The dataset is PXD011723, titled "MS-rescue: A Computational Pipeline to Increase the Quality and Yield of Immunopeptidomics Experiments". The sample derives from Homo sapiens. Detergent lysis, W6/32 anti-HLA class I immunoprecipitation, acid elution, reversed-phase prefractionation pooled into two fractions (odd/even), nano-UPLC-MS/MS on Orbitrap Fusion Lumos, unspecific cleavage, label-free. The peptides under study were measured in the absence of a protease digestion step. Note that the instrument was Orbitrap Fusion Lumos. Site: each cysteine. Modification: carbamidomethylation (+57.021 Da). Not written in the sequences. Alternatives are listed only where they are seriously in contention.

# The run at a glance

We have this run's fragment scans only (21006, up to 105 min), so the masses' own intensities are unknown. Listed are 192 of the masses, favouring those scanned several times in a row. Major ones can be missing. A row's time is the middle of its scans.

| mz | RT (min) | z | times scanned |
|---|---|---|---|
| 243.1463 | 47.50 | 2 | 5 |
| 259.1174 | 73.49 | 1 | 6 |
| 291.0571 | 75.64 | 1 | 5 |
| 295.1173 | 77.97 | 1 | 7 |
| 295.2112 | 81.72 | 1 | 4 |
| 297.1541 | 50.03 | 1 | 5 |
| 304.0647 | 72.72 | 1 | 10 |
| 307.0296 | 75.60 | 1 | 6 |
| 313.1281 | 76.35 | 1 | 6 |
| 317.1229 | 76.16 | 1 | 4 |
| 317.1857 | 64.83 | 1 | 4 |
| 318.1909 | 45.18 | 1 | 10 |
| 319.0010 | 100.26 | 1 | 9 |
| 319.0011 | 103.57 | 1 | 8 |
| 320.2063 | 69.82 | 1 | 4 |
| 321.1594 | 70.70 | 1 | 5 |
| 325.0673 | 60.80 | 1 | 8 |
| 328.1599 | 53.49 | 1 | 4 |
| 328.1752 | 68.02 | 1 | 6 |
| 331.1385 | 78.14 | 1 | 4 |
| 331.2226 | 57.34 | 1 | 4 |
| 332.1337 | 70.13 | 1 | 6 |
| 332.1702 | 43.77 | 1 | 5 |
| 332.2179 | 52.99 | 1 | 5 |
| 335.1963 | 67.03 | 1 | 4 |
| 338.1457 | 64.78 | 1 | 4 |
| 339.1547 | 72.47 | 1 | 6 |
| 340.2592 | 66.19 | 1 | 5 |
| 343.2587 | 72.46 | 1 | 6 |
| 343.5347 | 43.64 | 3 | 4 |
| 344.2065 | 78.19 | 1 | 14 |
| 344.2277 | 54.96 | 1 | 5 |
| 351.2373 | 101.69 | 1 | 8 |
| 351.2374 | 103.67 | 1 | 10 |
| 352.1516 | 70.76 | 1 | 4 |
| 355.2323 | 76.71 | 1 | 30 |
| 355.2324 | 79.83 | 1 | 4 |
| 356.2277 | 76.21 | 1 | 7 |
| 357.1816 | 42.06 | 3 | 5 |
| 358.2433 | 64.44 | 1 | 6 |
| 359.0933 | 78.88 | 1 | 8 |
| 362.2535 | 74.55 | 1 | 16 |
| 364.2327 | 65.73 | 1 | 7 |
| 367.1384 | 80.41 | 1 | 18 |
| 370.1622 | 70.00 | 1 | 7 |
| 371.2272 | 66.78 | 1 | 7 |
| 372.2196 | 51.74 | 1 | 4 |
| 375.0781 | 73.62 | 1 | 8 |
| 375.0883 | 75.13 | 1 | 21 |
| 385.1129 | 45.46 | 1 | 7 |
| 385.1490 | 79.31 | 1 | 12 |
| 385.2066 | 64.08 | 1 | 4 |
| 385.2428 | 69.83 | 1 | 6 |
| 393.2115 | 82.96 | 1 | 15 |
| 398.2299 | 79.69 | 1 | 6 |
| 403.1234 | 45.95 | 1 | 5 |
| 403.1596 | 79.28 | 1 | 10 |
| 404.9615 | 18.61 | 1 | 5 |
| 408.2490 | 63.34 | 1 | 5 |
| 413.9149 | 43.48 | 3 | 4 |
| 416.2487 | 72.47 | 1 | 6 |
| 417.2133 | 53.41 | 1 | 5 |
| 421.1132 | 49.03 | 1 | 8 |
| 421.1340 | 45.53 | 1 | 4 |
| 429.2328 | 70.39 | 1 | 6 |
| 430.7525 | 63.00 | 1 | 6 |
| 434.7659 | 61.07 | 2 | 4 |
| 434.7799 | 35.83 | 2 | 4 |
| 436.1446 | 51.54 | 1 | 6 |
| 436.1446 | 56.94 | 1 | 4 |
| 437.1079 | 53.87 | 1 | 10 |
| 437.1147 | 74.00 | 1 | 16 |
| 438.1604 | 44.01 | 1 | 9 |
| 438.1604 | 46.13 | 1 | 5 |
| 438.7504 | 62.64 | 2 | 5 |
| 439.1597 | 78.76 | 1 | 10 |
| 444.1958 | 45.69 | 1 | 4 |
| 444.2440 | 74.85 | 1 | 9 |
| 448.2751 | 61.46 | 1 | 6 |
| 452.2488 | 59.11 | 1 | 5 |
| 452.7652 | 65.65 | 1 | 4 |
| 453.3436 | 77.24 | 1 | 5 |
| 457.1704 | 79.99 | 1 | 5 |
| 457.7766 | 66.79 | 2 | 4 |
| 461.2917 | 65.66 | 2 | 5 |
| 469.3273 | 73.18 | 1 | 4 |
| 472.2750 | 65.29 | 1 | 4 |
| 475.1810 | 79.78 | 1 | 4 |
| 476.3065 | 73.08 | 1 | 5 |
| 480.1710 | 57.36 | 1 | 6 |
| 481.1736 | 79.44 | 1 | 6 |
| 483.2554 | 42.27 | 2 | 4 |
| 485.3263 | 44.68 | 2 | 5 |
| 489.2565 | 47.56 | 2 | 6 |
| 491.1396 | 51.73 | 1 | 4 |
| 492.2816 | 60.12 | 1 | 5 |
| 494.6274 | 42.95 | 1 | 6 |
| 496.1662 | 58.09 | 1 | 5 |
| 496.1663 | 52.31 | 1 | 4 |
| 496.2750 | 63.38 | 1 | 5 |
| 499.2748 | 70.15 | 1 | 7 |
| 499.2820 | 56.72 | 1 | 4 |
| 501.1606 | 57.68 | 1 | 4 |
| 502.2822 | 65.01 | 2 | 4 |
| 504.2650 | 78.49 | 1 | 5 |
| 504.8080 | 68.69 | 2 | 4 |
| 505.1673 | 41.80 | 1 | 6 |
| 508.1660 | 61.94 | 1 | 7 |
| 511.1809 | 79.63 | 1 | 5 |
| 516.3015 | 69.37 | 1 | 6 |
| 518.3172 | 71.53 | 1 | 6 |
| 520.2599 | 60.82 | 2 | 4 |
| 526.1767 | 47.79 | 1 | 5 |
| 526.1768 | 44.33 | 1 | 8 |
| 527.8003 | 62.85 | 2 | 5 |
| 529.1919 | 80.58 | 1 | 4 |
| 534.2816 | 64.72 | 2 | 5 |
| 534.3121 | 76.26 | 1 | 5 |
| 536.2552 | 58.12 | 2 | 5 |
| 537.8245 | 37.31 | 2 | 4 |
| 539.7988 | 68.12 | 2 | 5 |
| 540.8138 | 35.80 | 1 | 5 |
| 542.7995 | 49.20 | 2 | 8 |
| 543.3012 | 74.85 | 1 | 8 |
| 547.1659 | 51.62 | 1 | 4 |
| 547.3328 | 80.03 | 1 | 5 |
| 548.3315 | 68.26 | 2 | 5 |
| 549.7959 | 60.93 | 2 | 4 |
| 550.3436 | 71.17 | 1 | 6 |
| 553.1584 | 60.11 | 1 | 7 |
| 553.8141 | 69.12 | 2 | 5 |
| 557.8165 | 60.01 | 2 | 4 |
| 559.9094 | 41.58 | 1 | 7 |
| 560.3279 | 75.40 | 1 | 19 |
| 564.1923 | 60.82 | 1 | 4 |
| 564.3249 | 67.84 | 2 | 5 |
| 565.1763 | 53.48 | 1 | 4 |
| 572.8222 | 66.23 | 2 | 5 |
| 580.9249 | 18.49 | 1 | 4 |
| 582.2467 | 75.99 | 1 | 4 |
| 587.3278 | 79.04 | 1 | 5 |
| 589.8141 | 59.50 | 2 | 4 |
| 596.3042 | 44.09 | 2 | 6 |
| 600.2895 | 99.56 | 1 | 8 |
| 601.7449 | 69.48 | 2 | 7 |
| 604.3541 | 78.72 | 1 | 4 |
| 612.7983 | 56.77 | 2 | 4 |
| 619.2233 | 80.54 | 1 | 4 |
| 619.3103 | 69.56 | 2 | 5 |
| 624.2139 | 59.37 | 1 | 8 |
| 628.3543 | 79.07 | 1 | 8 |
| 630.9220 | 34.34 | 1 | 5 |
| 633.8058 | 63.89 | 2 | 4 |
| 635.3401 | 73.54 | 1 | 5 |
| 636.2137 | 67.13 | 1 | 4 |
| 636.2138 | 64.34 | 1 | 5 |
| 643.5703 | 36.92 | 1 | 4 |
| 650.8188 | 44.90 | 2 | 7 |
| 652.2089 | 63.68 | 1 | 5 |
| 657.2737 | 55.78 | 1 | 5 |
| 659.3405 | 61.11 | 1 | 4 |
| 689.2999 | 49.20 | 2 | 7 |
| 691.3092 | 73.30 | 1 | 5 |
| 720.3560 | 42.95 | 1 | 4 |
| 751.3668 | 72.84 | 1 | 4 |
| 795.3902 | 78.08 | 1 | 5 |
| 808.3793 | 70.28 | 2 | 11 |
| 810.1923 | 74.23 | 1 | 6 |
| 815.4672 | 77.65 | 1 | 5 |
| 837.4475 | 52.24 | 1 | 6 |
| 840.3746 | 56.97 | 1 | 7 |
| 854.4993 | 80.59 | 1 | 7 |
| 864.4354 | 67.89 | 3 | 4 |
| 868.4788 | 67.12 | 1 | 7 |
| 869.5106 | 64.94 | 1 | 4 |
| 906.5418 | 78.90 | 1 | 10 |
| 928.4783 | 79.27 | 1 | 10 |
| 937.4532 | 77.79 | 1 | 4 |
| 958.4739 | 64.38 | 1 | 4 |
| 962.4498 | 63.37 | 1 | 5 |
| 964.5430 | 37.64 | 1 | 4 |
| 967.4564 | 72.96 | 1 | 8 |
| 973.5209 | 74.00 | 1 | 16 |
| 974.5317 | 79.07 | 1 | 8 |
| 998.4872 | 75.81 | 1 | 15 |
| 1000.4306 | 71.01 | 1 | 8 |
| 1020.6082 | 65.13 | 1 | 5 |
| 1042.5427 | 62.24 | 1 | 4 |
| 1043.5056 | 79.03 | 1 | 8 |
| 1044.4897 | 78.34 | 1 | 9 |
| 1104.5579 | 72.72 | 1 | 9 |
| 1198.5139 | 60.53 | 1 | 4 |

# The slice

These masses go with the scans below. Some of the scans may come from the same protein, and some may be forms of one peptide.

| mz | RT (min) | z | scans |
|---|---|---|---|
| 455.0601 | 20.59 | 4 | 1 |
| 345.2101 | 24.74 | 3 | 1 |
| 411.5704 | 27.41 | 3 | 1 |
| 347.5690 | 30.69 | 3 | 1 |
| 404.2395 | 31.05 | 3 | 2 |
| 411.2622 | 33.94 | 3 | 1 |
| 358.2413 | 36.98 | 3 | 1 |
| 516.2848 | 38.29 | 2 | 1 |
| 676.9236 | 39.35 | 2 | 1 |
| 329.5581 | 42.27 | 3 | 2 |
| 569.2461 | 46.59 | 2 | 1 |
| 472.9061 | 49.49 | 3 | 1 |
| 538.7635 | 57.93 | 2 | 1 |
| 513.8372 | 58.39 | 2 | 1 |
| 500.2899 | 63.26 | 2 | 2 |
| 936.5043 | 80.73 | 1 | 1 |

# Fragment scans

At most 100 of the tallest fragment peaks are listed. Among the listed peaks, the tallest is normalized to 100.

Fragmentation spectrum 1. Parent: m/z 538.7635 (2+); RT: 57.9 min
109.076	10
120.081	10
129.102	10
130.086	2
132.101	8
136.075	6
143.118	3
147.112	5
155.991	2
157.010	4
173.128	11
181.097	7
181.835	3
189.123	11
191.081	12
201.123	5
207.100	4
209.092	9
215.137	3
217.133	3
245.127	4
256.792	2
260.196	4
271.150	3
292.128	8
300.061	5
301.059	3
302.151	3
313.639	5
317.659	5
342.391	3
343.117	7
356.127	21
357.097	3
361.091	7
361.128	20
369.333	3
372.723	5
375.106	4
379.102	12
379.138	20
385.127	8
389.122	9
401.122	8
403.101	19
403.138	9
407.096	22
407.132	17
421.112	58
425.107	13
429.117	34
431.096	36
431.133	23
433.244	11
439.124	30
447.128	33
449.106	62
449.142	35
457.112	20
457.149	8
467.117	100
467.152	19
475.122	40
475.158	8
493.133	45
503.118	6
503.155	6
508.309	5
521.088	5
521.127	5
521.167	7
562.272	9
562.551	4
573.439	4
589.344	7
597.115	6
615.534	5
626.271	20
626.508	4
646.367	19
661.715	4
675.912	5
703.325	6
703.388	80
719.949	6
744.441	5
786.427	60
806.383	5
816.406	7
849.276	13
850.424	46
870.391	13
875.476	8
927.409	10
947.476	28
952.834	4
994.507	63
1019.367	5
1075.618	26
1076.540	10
Match: EPM(+15.99)GGRPFGL (firm)
From: Translocon-associated protein subunit alpha (SSR1, P43307)
Fragment ions:
imm. F	120.08
y(1)	132.10
y(2)	189.12
b(2)-18	209.09
int GGR	271.15
int PFG	302.15
b(6)-18^2	313.64
b(3)-18	356.13
y(4)	433.24
y(5)	589.34
b(6)-18	626.27
y(6)	646.37
y(7)	703.39
y(8)-64	786.43
y(8)	850.42
b(8)-18	870.39
b(9)-18	927.41
y(9)	947.48
Looks chimeric with: SLMHSFILK, charge 2, m/z 538.30; its peaks: y(1) 147.11, b(2) 201.12, y(2) 260.20, b(6) 703.33, y(6) 744.44, b(7) 816.41, y(7) 875.48

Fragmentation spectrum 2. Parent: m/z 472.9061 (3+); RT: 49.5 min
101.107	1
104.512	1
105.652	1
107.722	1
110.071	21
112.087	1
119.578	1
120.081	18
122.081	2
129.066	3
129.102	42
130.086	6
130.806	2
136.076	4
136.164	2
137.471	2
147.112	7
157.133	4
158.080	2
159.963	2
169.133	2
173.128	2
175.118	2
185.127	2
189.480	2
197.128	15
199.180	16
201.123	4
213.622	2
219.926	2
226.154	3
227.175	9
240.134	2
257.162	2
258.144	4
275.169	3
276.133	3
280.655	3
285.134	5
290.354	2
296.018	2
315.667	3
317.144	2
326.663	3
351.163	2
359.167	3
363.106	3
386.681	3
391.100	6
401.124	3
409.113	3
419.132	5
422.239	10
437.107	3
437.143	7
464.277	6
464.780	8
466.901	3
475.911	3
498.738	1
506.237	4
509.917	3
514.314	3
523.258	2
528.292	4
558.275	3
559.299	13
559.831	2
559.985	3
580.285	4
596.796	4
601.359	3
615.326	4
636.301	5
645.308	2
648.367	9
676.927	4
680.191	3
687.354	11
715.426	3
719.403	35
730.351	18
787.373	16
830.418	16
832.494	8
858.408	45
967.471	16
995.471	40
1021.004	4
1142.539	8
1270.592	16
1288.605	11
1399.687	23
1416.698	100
Match: (-17.03)-QIFRSDGAHFQK (firm)
From: Intraflagellar transport protein 27 homolog (IFT27, Q9BW83)
Fragment ions:
imm. K	101.11
imm. H	110.07
imm. R-17	112.09
imm. F	120.08
y(1)-18	129.10
y(1)-17	130.09
y(1)	147.11
a(2)	197.13
y(2)-18	257.16
y(2)-17	258.14
y(2)	275.17
y(5)^2	315.67
int RSD	359.17
y(3)	422.24
parent-18^3	466.90
int FRSD	506.24
y(9)^2	523.26
b(4)	528.29
y(4)	559.30
y(10)^2	596.80
b(5)	615.33
y(6)	687.35
b(6)	730.35
b(7)	787.37
a(8)	830.42
b(8)	858.41
a(9)	967.47
b(9)	995.47
b(10)	1142.54
b(11)	1270.59
parent	1416.70

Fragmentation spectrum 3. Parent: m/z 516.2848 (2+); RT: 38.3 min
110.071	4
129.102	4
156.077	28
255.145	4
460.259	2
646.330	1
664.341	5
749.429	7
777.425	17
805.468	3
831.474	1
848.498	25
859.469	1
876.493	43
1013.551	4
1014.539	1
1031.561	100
Match: RLYSGSLVH (good)
From: Single-strand DNA endonuclease ASTE1 (ASTE1, Q2TB18)
Fragment ions:
imm. H	110.07
y(1)	156.08
y(2)	255.15
b(6)-18	646.33
b(6)	664.34
a(7)	749.43
b(7)	777.43
a(8)	848.50
b(8)-17	859.47
b(8)	876.49
parent	1031.56

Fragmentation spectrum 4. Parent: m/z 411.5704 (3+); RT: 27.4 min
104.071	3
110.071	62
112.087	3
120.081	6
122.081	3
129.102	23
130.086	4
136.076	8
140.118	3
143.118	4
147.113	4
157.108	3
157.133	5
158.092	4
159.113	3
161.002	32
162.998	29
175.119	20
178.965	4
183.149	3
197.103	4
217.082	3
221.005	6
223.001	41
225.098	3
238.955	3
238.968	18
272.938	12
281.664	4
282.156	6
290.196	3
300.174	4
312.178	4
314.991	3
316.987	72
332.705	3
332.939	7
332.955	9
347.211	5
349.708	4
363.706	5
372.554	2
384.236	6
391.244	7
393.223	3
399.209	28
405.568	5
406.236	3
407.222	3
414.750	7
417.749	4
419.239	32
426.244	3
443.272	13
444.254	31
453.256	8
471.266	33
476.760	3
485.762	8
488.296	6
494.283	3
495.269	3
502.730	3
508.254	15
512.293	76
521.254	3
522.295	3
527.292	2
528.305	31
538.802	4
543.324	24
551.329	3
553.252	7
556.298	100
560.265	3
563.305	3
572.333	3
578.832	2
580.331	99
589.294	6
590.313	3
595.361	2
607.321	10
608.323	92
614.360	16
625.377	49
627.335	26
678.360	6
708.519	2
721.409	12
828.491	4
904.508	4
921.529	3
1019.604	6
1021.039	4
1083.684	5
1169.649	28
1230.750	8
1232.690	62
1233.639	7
Match: RLNSHLLSHR (firm)
From: Zinc finger protein 496 (ZNF496, Q96IT1)
Fragment ions:
imm. H	110.07
imm. R-17	112.09
y(1)-18	157.11
y(1)-17	158.09
y(1)	175.12
y(2)	312.18
b(3)	384.24
y(3)	399.21
parent-18^3	405.57
b(7)^2	417.75
a(4)	443.27
b(4)-18	453.26
b(4)	471.27
y(4)-18	494.28
y(4)-17	495.27
y(4)	512.29
y(9)^2	538.80
a(5)	580.33
b(5)-18	590.31
b(5)	608.32
y(5)	625.38
b(6)	721.41
b(8)	921.53
parent	1232.69

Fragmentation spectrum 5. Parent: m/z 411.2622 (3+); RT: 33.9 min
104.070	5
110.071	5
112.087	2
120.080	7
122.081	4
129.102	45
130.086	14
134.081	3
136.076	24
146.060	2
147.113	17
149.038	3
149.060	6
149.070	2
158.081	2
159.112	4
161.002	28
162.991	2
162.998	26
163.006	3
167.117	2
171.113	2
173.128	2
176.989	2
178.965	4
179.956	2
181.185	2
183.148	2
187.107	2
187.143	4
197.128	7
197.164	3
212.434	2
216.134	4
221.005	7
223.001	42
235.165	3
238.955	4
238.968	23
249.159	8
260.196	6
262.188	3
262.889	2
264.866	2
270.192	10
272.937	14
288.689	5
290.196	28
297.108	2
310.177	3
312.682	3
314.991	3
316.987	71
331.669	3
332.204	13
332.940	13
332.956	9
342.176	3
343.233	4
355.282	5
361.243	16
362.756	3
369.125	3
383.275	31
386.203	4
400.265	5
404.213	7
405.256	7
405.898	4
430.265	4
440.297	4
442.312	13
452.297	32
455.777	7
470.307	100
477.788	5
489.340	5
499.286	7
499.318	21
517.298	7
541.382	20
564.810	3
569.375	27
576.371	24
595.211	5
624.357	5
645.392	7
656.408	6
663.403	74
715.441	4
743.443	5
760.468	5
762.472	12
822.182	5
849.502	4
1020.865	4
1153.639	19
Match: RLLSVSSKTLK (firm)
From: Ubiquitin carboxyl-terminal hydrolase 47 (USP47, Q96K76)
Fragment ions:
imm. R-17	112.09
y(1)-18	129.10
y(1)-17	130.09
y(1)	147.11
int SV-28	159.11
int SV	187.11
int SK	216.13
y(2)	260.20
b(2)	270.19
y(5)^2	288.69
y(6)^2	332.20
y(3)-18	343.23
a(3)	355.28
y(3)	361.24
b(3)	383.28
int SSKT	404.21
parent-18^3	405.26
int SKTL	430.27
a(4)	442.31
b(4)-18	452.30
b(4)	470.31
b(9)-18^2	477.79
y(4)	489.34
a(5)	541.38
b(5)	569.38
y(5)	576.37
y(6)-18	645.39
b(6)	656.41
y(6)	663.40
a(7)	715.44
b(7)	743.44
y(7)	762.47
y(8)	849.50

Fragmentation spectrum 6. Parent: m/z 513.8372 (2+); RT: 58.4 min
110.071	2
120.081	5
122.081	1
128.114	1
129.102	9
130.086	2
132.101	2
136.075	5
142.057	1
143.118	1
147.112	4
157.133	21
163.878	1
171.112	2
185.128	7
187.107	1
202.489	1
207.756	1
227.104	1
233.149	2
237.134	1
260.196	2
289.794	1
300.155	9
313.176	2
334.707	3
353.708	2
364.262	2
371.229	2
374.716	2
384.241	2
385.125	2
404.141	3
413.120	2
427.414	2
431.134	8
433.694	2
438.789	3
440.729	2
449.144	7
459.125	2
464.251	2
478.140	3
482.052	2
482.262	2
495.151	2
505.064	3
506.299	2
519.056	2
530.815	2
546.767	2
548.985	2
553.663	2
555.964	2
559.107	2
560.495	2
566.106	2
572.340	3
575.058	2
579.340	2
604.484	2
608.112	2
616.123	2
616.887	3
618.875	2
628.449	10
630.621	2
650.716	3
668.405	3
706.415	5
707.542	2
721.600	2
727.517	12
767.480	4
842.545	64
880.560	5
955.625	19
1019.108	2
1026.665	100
Match: ALDVIRVLK (firm)
From: Modulator of apoptosis 1 (MOAP1, Q96BY2)
Fragment ions:
y(1)-18	129.10
y(1)-17	130.09
y(1)	147.11
a(2)	157.13
b(2)	185.13
y(2)	260.20
b(3)	300.16
b(6)^2	334.71
y(6)^2	364.26
b(7)^2	384.24
y(5)	628.45
b(6)	668.41
y(6)	727.52
b(7)	767.48
y(7)	842.55
b(8)	880.56
y(8)	955.63
parent	1026.67

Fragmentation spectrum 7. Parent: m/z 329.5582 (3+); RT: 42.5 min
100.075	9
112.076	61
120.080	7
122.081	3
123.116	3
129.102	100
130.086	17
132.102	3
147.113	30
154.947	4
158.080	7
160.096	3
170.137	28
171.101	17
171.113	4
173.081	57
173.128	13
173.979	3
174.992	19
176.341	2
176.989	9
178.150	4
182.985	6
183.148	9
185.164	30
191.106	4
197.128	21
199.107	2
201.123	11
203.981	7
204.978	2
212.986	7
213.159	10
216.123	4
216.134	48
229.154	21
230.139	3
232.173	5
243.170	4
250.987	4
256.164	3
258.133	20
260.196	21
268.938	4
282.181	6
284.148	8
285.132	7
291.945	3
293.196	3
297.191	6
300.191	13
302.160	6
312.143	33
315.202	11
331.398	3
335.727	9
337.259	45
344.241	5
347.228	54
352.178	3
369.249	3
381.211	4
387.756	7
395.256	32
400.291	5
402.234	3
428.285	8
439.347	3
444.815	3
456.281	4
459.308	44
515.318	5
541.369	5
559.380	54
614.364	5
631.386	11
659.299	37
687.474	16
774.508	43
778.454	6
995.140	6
Match: VLSSVKIKL (good)
From: Membrane metallo-endopeptidase-like 1 (MMEL1, Q495T6)
Fragment ions:
y(1)	132.10
a(2)	185.16
b(2)	213.16
y(2)-17	243.17
y(2)	260.20
b(3)-18	282.18
b(3)	300.19
y(6)-17^2	335.73
y(6)^2	344.24
y(7)^2	387.76
b(8)^2	428.29
y(6)	687.47
y(7)	774.51

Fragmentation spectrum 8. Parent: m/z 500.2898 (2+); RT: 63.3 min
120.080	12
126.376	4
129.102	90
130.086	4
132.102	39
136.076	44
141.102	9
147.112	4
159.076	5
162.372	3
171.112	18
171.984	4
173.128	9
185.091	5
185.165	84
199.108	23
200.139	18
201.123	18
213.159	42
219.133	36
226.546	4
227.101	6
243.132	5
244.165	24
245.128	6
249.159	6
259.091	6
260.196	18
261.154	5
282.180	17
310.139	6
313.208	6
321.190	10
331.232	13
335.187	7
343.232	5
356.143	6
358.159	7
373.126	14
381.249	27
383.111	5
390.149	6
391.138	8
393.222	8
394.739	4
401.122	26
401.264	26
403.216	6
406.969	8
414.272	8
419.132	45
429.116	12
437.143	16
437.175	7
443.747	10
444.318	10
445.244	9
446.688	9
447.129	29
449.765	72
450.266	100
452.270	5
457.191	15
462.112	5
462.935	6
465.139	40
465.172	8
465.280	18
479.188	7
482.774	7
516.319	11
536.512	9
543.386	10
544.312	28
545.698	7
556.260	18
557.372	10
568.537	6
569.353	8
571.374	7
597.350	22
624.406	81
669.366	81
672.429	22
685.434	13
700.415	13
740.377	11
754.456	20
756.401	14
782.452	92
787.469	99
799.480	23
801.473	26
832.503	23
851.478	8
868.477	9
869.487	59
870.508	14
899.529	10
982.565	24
Match: TPEEVIAKL (firm)
From: AP-4 complex subunit epsilon-1 (AP4E1, Q9UPM8)
Fragment ions:
y(1)	132.10
a(2)	171.11
b(2)	199.11
y(2)	260.20
b(3)-18	310.14
y(3)	331.23
y(4)	444.32
y(8)^2	449.77
b(4)	457.19
y(5)	543.39
b(5)	556.26
y(6)	672.43
b(7)	740.38
y(7)	801.47
b(8)	868.48

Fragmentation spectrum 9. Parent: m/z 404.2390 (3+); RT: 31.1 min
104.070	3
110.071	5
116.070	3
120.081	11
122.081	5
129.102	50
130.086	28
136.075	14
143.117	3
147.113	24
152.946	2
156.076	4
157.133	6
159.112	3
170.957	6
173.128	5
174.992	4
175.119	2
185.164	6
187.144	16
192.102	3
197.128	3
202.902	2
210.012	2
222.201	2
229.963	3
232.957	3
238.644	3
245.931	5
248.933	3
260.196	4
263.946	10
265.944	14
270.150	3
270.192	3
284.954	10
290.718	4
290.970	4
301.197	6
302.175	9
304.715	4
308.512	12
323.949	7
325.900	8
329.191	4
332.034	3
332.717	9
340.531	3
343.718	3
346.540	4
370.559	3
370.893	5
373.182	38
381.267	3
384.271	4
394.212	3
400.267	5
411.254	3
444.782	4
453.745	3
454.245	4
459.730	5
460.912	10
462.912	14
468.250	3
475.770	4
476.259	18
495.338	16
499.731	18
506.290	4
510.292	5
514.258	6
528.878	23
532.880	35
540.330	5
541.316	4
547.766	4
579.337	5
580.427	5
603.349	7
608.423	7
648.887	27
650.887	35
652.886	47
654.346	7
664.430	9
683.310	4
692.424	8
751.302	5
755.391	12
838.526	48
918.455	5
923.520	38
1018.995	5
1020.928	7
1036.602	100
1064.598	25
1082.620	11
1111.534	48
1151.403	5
Match: none found

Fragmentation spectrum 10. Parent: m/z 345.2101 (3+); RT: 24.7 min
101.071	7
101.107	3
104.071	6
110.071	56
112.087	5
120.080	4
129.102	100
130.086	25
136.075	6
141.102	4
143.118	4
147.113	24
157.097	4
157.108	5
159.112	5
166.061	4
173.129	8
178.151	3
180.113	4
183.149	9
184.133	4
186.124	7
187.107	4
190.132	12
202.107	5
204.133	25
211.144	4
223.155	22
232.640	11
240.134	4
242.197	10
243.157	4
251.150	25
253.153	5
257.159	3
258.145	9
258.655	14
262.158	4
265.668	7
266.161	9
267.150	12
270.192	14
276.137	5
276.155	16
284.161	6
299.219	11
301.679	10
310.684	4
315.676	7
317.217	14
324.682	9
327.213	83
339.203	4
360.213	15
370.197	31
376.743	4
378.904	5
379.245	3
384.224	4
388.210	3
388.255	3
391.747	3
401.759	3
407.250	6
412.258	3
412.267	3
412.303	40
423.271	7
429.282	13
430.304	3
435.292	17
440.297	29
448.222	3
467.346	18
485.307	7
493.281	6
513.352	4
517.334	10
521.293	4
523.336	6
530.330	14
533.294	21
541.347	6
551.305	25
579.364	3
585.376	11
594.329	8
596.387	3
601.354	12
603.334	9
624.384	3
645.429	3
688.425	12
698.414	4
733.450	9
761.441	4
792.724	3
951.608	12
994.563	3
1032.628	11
Match: RLGITM(+15.99)KAK (firm)
From: G patch domain-containing protein 4 (GPATCH4, Q5T3I0)
Fragment ions:
imm. K	101.11
imm. R-17	112.09
y(1)-18	129.10
y(1)-17	130.09
y(1)	147.11
a(2)	242.20
b(2)	270.19
a(3)	299.22
b(3)	327.21
parent-18^3	339.20
a(4)	412.30
b(4)-17	423.27
y(4)-64	429.28
b(4)	440.30
int TM(+15.99)KA	448.22
y(4)	493.28
a(5)	513.35
b(5)-18	523.34
y(5)-64	530.33
b(5)	541.35
y(5)	594.33
b(6)-64	624.38
Looks chimeric with: HIHKSLIGK, charge 3, m/z 344.88; its peaks: y(2) 204.13, b(2) 251.15, y(3) 317.22, b(3) 388.21, y(4) 430.30, y(5) 517.33, b(5) 603.33, y(6) 645.43

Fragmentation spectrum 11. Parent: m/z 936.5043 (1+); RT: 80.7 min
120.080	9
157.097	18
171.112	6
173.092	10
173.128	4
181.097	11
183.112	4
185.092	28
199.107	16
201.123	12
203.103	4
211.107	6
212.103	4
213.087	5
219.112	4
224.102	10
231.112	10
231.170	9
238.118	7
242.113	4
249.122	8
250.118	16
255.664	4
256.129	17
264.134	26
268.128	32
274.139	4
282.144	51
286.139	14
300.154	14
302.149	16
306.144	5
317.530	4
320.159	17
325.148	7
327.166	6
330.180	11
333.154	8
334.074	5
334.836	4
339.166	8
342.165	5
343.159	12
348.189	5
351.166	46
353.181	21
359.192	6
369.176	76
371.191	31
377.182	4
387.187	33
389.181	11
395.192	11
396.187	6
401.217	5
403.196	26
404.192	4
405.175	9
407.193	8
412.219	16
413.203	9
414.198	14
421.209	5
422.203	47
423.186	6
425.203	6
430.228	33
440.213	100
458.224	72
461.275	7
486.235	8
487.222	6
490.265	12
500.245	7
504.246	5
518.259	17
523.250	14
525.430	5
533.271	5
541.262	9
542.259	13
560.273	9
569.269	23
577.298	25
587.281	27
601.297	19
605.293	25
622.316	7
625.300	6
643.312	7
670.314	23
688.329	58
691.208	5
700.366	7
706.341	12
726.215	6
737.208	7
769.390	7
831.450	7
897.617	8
Match: SPTTAFTVL (firm)
From: SH3KBP1-binding protein 1 (SHKBP1, Q8TBC3)
Fragment ions:
imm. F	120.08
a(2)	157.10
b(2)	185.09
y(2)	231.17
int TTA-18	256.13
int TTA	274.14
int PTT-18	282.14
b(3)	286.14
int PTT	300.15
int TAF-18	302.15
int TAF	320.16
int FTV-18	330.18
int FTV	348.19
a(4)	359.19
b(4)-18	369.18
int PTTA	371.19
b(4)	387.19
int TTAF	421.21
a(5)	430.23
b(5)-18	440.21
b(5)	458.22
y(4)-18	461.28
int PTTAF	518.26
a(6)	577.30
b(6)-18	587.28
b(6)	605.29
b(7)-18	688.33
b(7)	706.34

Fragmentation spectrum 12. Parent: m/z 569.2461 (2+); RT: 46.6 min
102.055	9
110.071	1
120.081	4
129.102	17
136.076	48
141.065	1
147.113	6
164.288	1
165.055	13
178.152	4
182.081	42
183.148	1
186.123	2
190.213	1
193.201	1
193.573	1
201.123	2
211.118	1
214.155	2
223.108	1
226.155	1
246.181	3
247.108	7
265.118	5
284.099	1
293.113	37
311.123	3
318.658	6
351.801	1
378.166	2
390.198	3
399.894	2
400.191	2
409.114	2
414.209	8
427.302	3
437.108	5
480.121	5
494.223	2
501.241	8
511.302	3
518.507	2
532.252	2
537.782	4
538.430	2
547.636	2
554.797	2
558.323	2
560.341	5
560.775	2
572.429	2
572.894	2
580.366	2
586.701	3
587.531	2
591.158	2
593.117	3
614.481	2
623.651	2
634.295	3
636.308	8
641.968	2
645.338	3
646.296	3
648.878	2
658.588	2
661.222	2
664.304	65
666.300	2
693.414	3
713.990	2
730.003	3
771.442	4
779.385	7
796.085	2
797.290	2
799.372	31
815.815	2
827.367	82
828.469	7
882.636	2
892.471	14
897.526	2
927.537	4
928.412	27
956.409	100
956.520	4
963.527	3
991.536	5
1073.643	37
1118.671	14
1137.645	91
Match: ARADSYYEY (firm)
From: Endoplasmic reticulum mannosyl-oligosaccharide 1,2-alpha-mannosidase (MAN1B1, Q9UKM7)
Fragment ions:
imm. E	102.06
imm. Y	136.08
y(1)	182.08
b(2)-17	211.12
y(2)-18	293.11
y(2)	311.12
b(4)	414.21
b(5)	501.24
a(6)	636.31
b(6)-18	646.30
b(6)	664.30
a(7)	799.37
b(7)	827.37
a(8)	928.41
b(8)	956.41

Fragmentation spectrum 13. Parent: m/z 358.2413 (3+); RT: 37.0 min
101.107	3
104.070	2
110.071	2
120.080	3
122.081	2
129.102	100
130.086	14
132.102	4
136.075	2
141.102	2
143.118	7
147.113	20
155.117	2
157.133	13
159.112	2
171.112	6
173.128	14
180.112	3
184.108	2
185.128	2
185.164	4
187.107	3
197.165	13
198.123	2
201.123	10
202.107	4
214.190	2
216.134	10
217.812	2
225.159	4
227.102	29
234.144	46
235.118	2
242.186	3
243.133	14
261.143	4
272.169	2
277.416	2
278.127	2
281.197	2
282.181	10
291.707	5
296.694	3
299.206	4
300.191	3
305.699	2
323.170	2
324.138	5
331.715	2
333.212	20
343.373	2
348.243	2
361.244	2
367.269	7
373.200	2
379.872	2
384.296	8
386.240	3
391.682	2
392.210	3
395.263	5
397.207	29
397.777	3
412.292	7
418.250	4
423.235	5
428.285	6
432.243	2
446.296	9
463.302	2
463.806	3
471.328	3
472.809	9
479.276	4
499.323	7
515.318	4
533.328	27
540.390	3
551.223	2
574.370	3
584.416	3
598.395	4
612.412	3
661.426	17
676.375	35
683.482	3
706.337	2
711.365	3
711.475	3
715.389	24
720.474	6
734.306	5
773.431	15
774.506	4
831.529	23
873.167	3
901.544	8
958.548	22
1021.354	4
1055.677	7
Match: KLGLKSLVSK (tentative); alternatively KLGIKSLVSK (speculative)
From: Histone H1.2 (H1-2, P16403) (or a close relative)
Fragment ions (top candidate):
a(1)	101.11
y(1)-18	129.10
y(1)-17	130.09
b(3)-18^2	141.10
y(1)	147.11
a(2)	214.19
y(2)-18	216.13
b(2)-17	225.16
y(2)	234.14
b(2)	242.19
b(3)-18	281.20
b(3)-17	282.18
b(3)	299.21
int SLV	300.19
b(6)-17^2	305.70
y(3)	333.21
a(4)	384.30
int GLKS	386.24
b(4)-17	395.26
b(4)	412.29
y(4)-18	428.29
y(4)	446.30
b(9)^2	463.81
y(9)^2	472.81
y(5)-18	515.32
y(5)	533.33
b(5)	540.39
y(6)	661.43
y(7)	774.51
y(8)	831.53

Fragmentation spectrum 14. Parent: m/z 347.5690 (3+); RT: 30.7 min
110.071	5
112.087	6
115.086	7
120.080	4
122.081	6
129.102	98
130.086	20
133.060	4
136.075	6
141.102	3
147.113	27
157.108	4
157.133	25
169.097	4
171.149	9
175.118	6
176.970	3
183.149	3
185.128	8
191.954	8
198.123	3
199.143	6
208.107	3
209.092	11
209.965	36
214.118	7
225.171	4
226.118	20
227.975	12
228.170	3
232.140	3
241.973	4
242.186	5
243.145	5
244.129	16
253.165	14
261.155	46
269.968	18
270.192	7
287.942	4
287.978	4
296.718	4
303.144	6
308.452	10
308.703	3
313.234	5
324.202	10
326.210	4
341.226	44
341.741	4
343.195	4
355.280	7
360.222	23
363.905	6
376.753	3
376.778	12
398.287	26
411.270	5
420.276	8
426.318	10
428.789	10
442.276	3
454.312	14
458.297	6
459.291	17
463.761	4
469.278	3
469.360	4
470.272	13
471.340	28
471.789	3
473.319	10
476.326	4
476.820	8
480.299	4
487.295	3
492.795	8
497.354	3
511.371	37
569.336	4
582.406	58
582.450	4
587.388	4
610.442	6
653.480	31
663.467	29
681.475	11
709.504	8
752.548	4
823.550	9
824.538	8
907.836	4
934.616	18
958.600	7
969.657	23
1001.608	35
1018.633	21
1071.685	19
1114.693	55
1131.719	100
Match: ALRIKVVNK (firm)
From: C2 calcium-dependent domain-containing protein 4C (C2CD4C, Q8TF44)
Fragment ions:
imm. R-17	112.09
y(1)-18	129.10
y(1)-17	130.09
y(1)	147.11
a(2)	157.13
b(2)	185.13
y(2)-18	243.15
y(2)-17	244.13
y(2)	261.16
a(3)	313.23
b(3)-17	324.20
b(3)	341.23
y(3)-17	343.20
y(3)	360.22
int RIK	398.29
y(7)-17^2	420.28
a(4)	426.32
y(7)^2	428.79
b(4)	454.31
y(4)	459.29
y(8)-17^2	476.82
int RIKV	497.35
int LRIK	511.37
b(5)	582.41
y(5)	587.39
a(6)	653.48
b(6)-18	663.47
b(6)	681.48
y(8)	969.66

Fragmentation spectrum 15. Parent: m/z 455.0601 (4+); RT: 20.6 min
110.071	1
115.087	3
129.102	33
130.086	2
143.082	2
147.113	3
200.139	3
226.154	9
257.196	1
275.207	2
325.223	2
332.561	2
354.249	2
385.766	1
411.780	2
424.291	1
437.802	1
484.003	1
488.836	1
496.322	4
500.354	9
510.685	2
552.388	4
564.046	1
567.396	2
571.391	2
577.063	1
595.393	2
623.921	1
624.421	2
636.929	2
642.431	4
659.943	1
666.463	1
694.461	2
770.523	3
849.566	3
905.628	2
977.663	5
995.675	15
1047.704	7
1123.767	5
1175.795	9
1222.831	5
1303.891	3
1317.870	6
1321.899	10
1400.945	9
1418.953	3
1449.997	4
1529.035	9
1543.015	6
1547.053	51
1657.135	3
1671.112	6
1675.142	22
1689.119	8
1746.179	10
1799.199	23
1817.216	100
Match: AAKPKVVKPKKAAPKKK (firm)
From: Histone H1.2 (H1-2, P16403)
Fragment ions:
a(2)	115.09
y(1)-18	129.10
y(1)-17	130.09
b(2)	143.08
y(1)	147.11
int AK	200.14
int KP	226.15
y(2)-18	257.20
y(2)	275.21
int PKV	325.22
y(9)^3	332.56
int KPK	354.25
y(7)^2	385.77
b(8)^2	411.78
int PKVV	424.29
y(13)^3	484.00
b(5)	496.32
y(4)	500.35
int PKVVK	552.39
a(6)	567.40
y(5)	571.39
b(6)	595.39
b(12)^2	623.92
y(6)	642.43
a(7)	666.46
b(7)	694.46
y(7)	770.52
y(9)	995.68
b(10)	1047.70
y(10)	1123.77
b(11)	1175.80
y(11)	1222.83
b(13)	1317.87
y(12)	1321.90
y(13)	1450.00
b(15)	1543.02
y(14)	1547.05
b(16)	1671.11
y(15)	1675.14
y(16)	1746.18
parent	1817.22

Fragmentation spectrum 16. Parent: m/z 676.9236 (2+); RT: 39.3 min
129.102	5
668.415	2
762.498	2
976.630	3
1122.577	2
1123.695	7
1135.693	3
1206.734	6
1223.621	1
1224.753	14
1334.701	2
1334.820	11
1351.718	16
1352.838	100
Match: KTFTIKRFLAK (firm)
From: Ribosomal protein eL39-like 2 (RPL39L, Q96EH5)
Fragment ions:
y(1)-18	129.10
parent-17^2	668.42
y(6)	762.50
y(8)	976.63
y(9)	1123.70
b(9)	1135.69
b(10)	1206.73
y(10)	1224.75
parent	1352.84

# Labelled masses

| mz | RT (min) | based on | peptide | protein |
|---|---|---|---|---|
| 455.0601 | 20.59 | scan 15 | AAKPKVVKPKKAAPKKK | H1-2 |
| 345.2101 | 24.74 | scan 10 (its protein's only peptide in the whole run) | RLGITM(+15.99)KAK | GPATCH4 (rests on one peptide) |
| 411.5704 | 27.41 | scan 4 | RLNSHLLSHR | ZNF496 |
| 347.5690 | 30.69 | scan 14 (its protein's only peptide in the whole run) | ALRIKVVNK | C2CD4C (rests on one peptide) |
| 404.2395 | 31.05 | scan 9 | unassigned | - |
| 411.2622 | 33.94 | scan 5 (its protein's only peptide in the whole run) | RLLSVSSKTLK | USP47 (rests on one peptide) |
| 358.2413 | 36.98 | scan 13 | KLGLKSLVSK (I or L uncertain) | H1-2 (or a close relative) |
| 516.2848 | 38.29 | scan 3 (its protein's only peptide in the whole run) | RLYSGSLVH | ASTE1 (rests on one peptide) |
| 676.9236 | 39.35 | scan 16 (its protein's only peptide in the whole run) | KTFTIKRFLAK | RPL39L (rests on one peptide) |
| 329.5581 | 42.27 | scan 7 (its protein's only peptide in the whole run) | VLSSVKIKL | MMEL1 (rests on one peptide) |
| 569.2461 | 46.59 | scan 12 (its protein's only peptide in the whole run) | ARADSYYEY | MAN1B1 (rests on one peptide) |
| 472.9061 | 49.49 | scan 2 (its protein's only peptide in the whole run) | (-17.03)-QIFRSDGAHFQK | IFT27 (rests on one peptide) |
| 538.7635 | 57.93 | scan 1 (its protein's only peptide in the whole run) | EPM(+15.99)GGRPFGL | SSR1 (rests on one peptide) |
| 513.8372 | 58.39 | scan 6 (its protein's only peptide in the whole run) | ALDVIRVLK | MOAP1 (rests on one peptide) |
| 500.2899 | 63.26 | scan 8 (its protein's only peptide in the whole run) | TPEEVIAKL | AP4E1 (rests on one peptide) |
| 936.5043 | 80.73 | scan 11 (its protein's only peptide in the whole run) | SPTTAFTVL | SHKBP1 (rests on one peptide) |

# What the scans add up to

- Scans 13 and 15: 2 peptides of Histone H1.2 (H1-2, P16403). These scans cover residues 81-90 and 197-213 of its 213 residues. 1 of the peptides could also come from a close relative.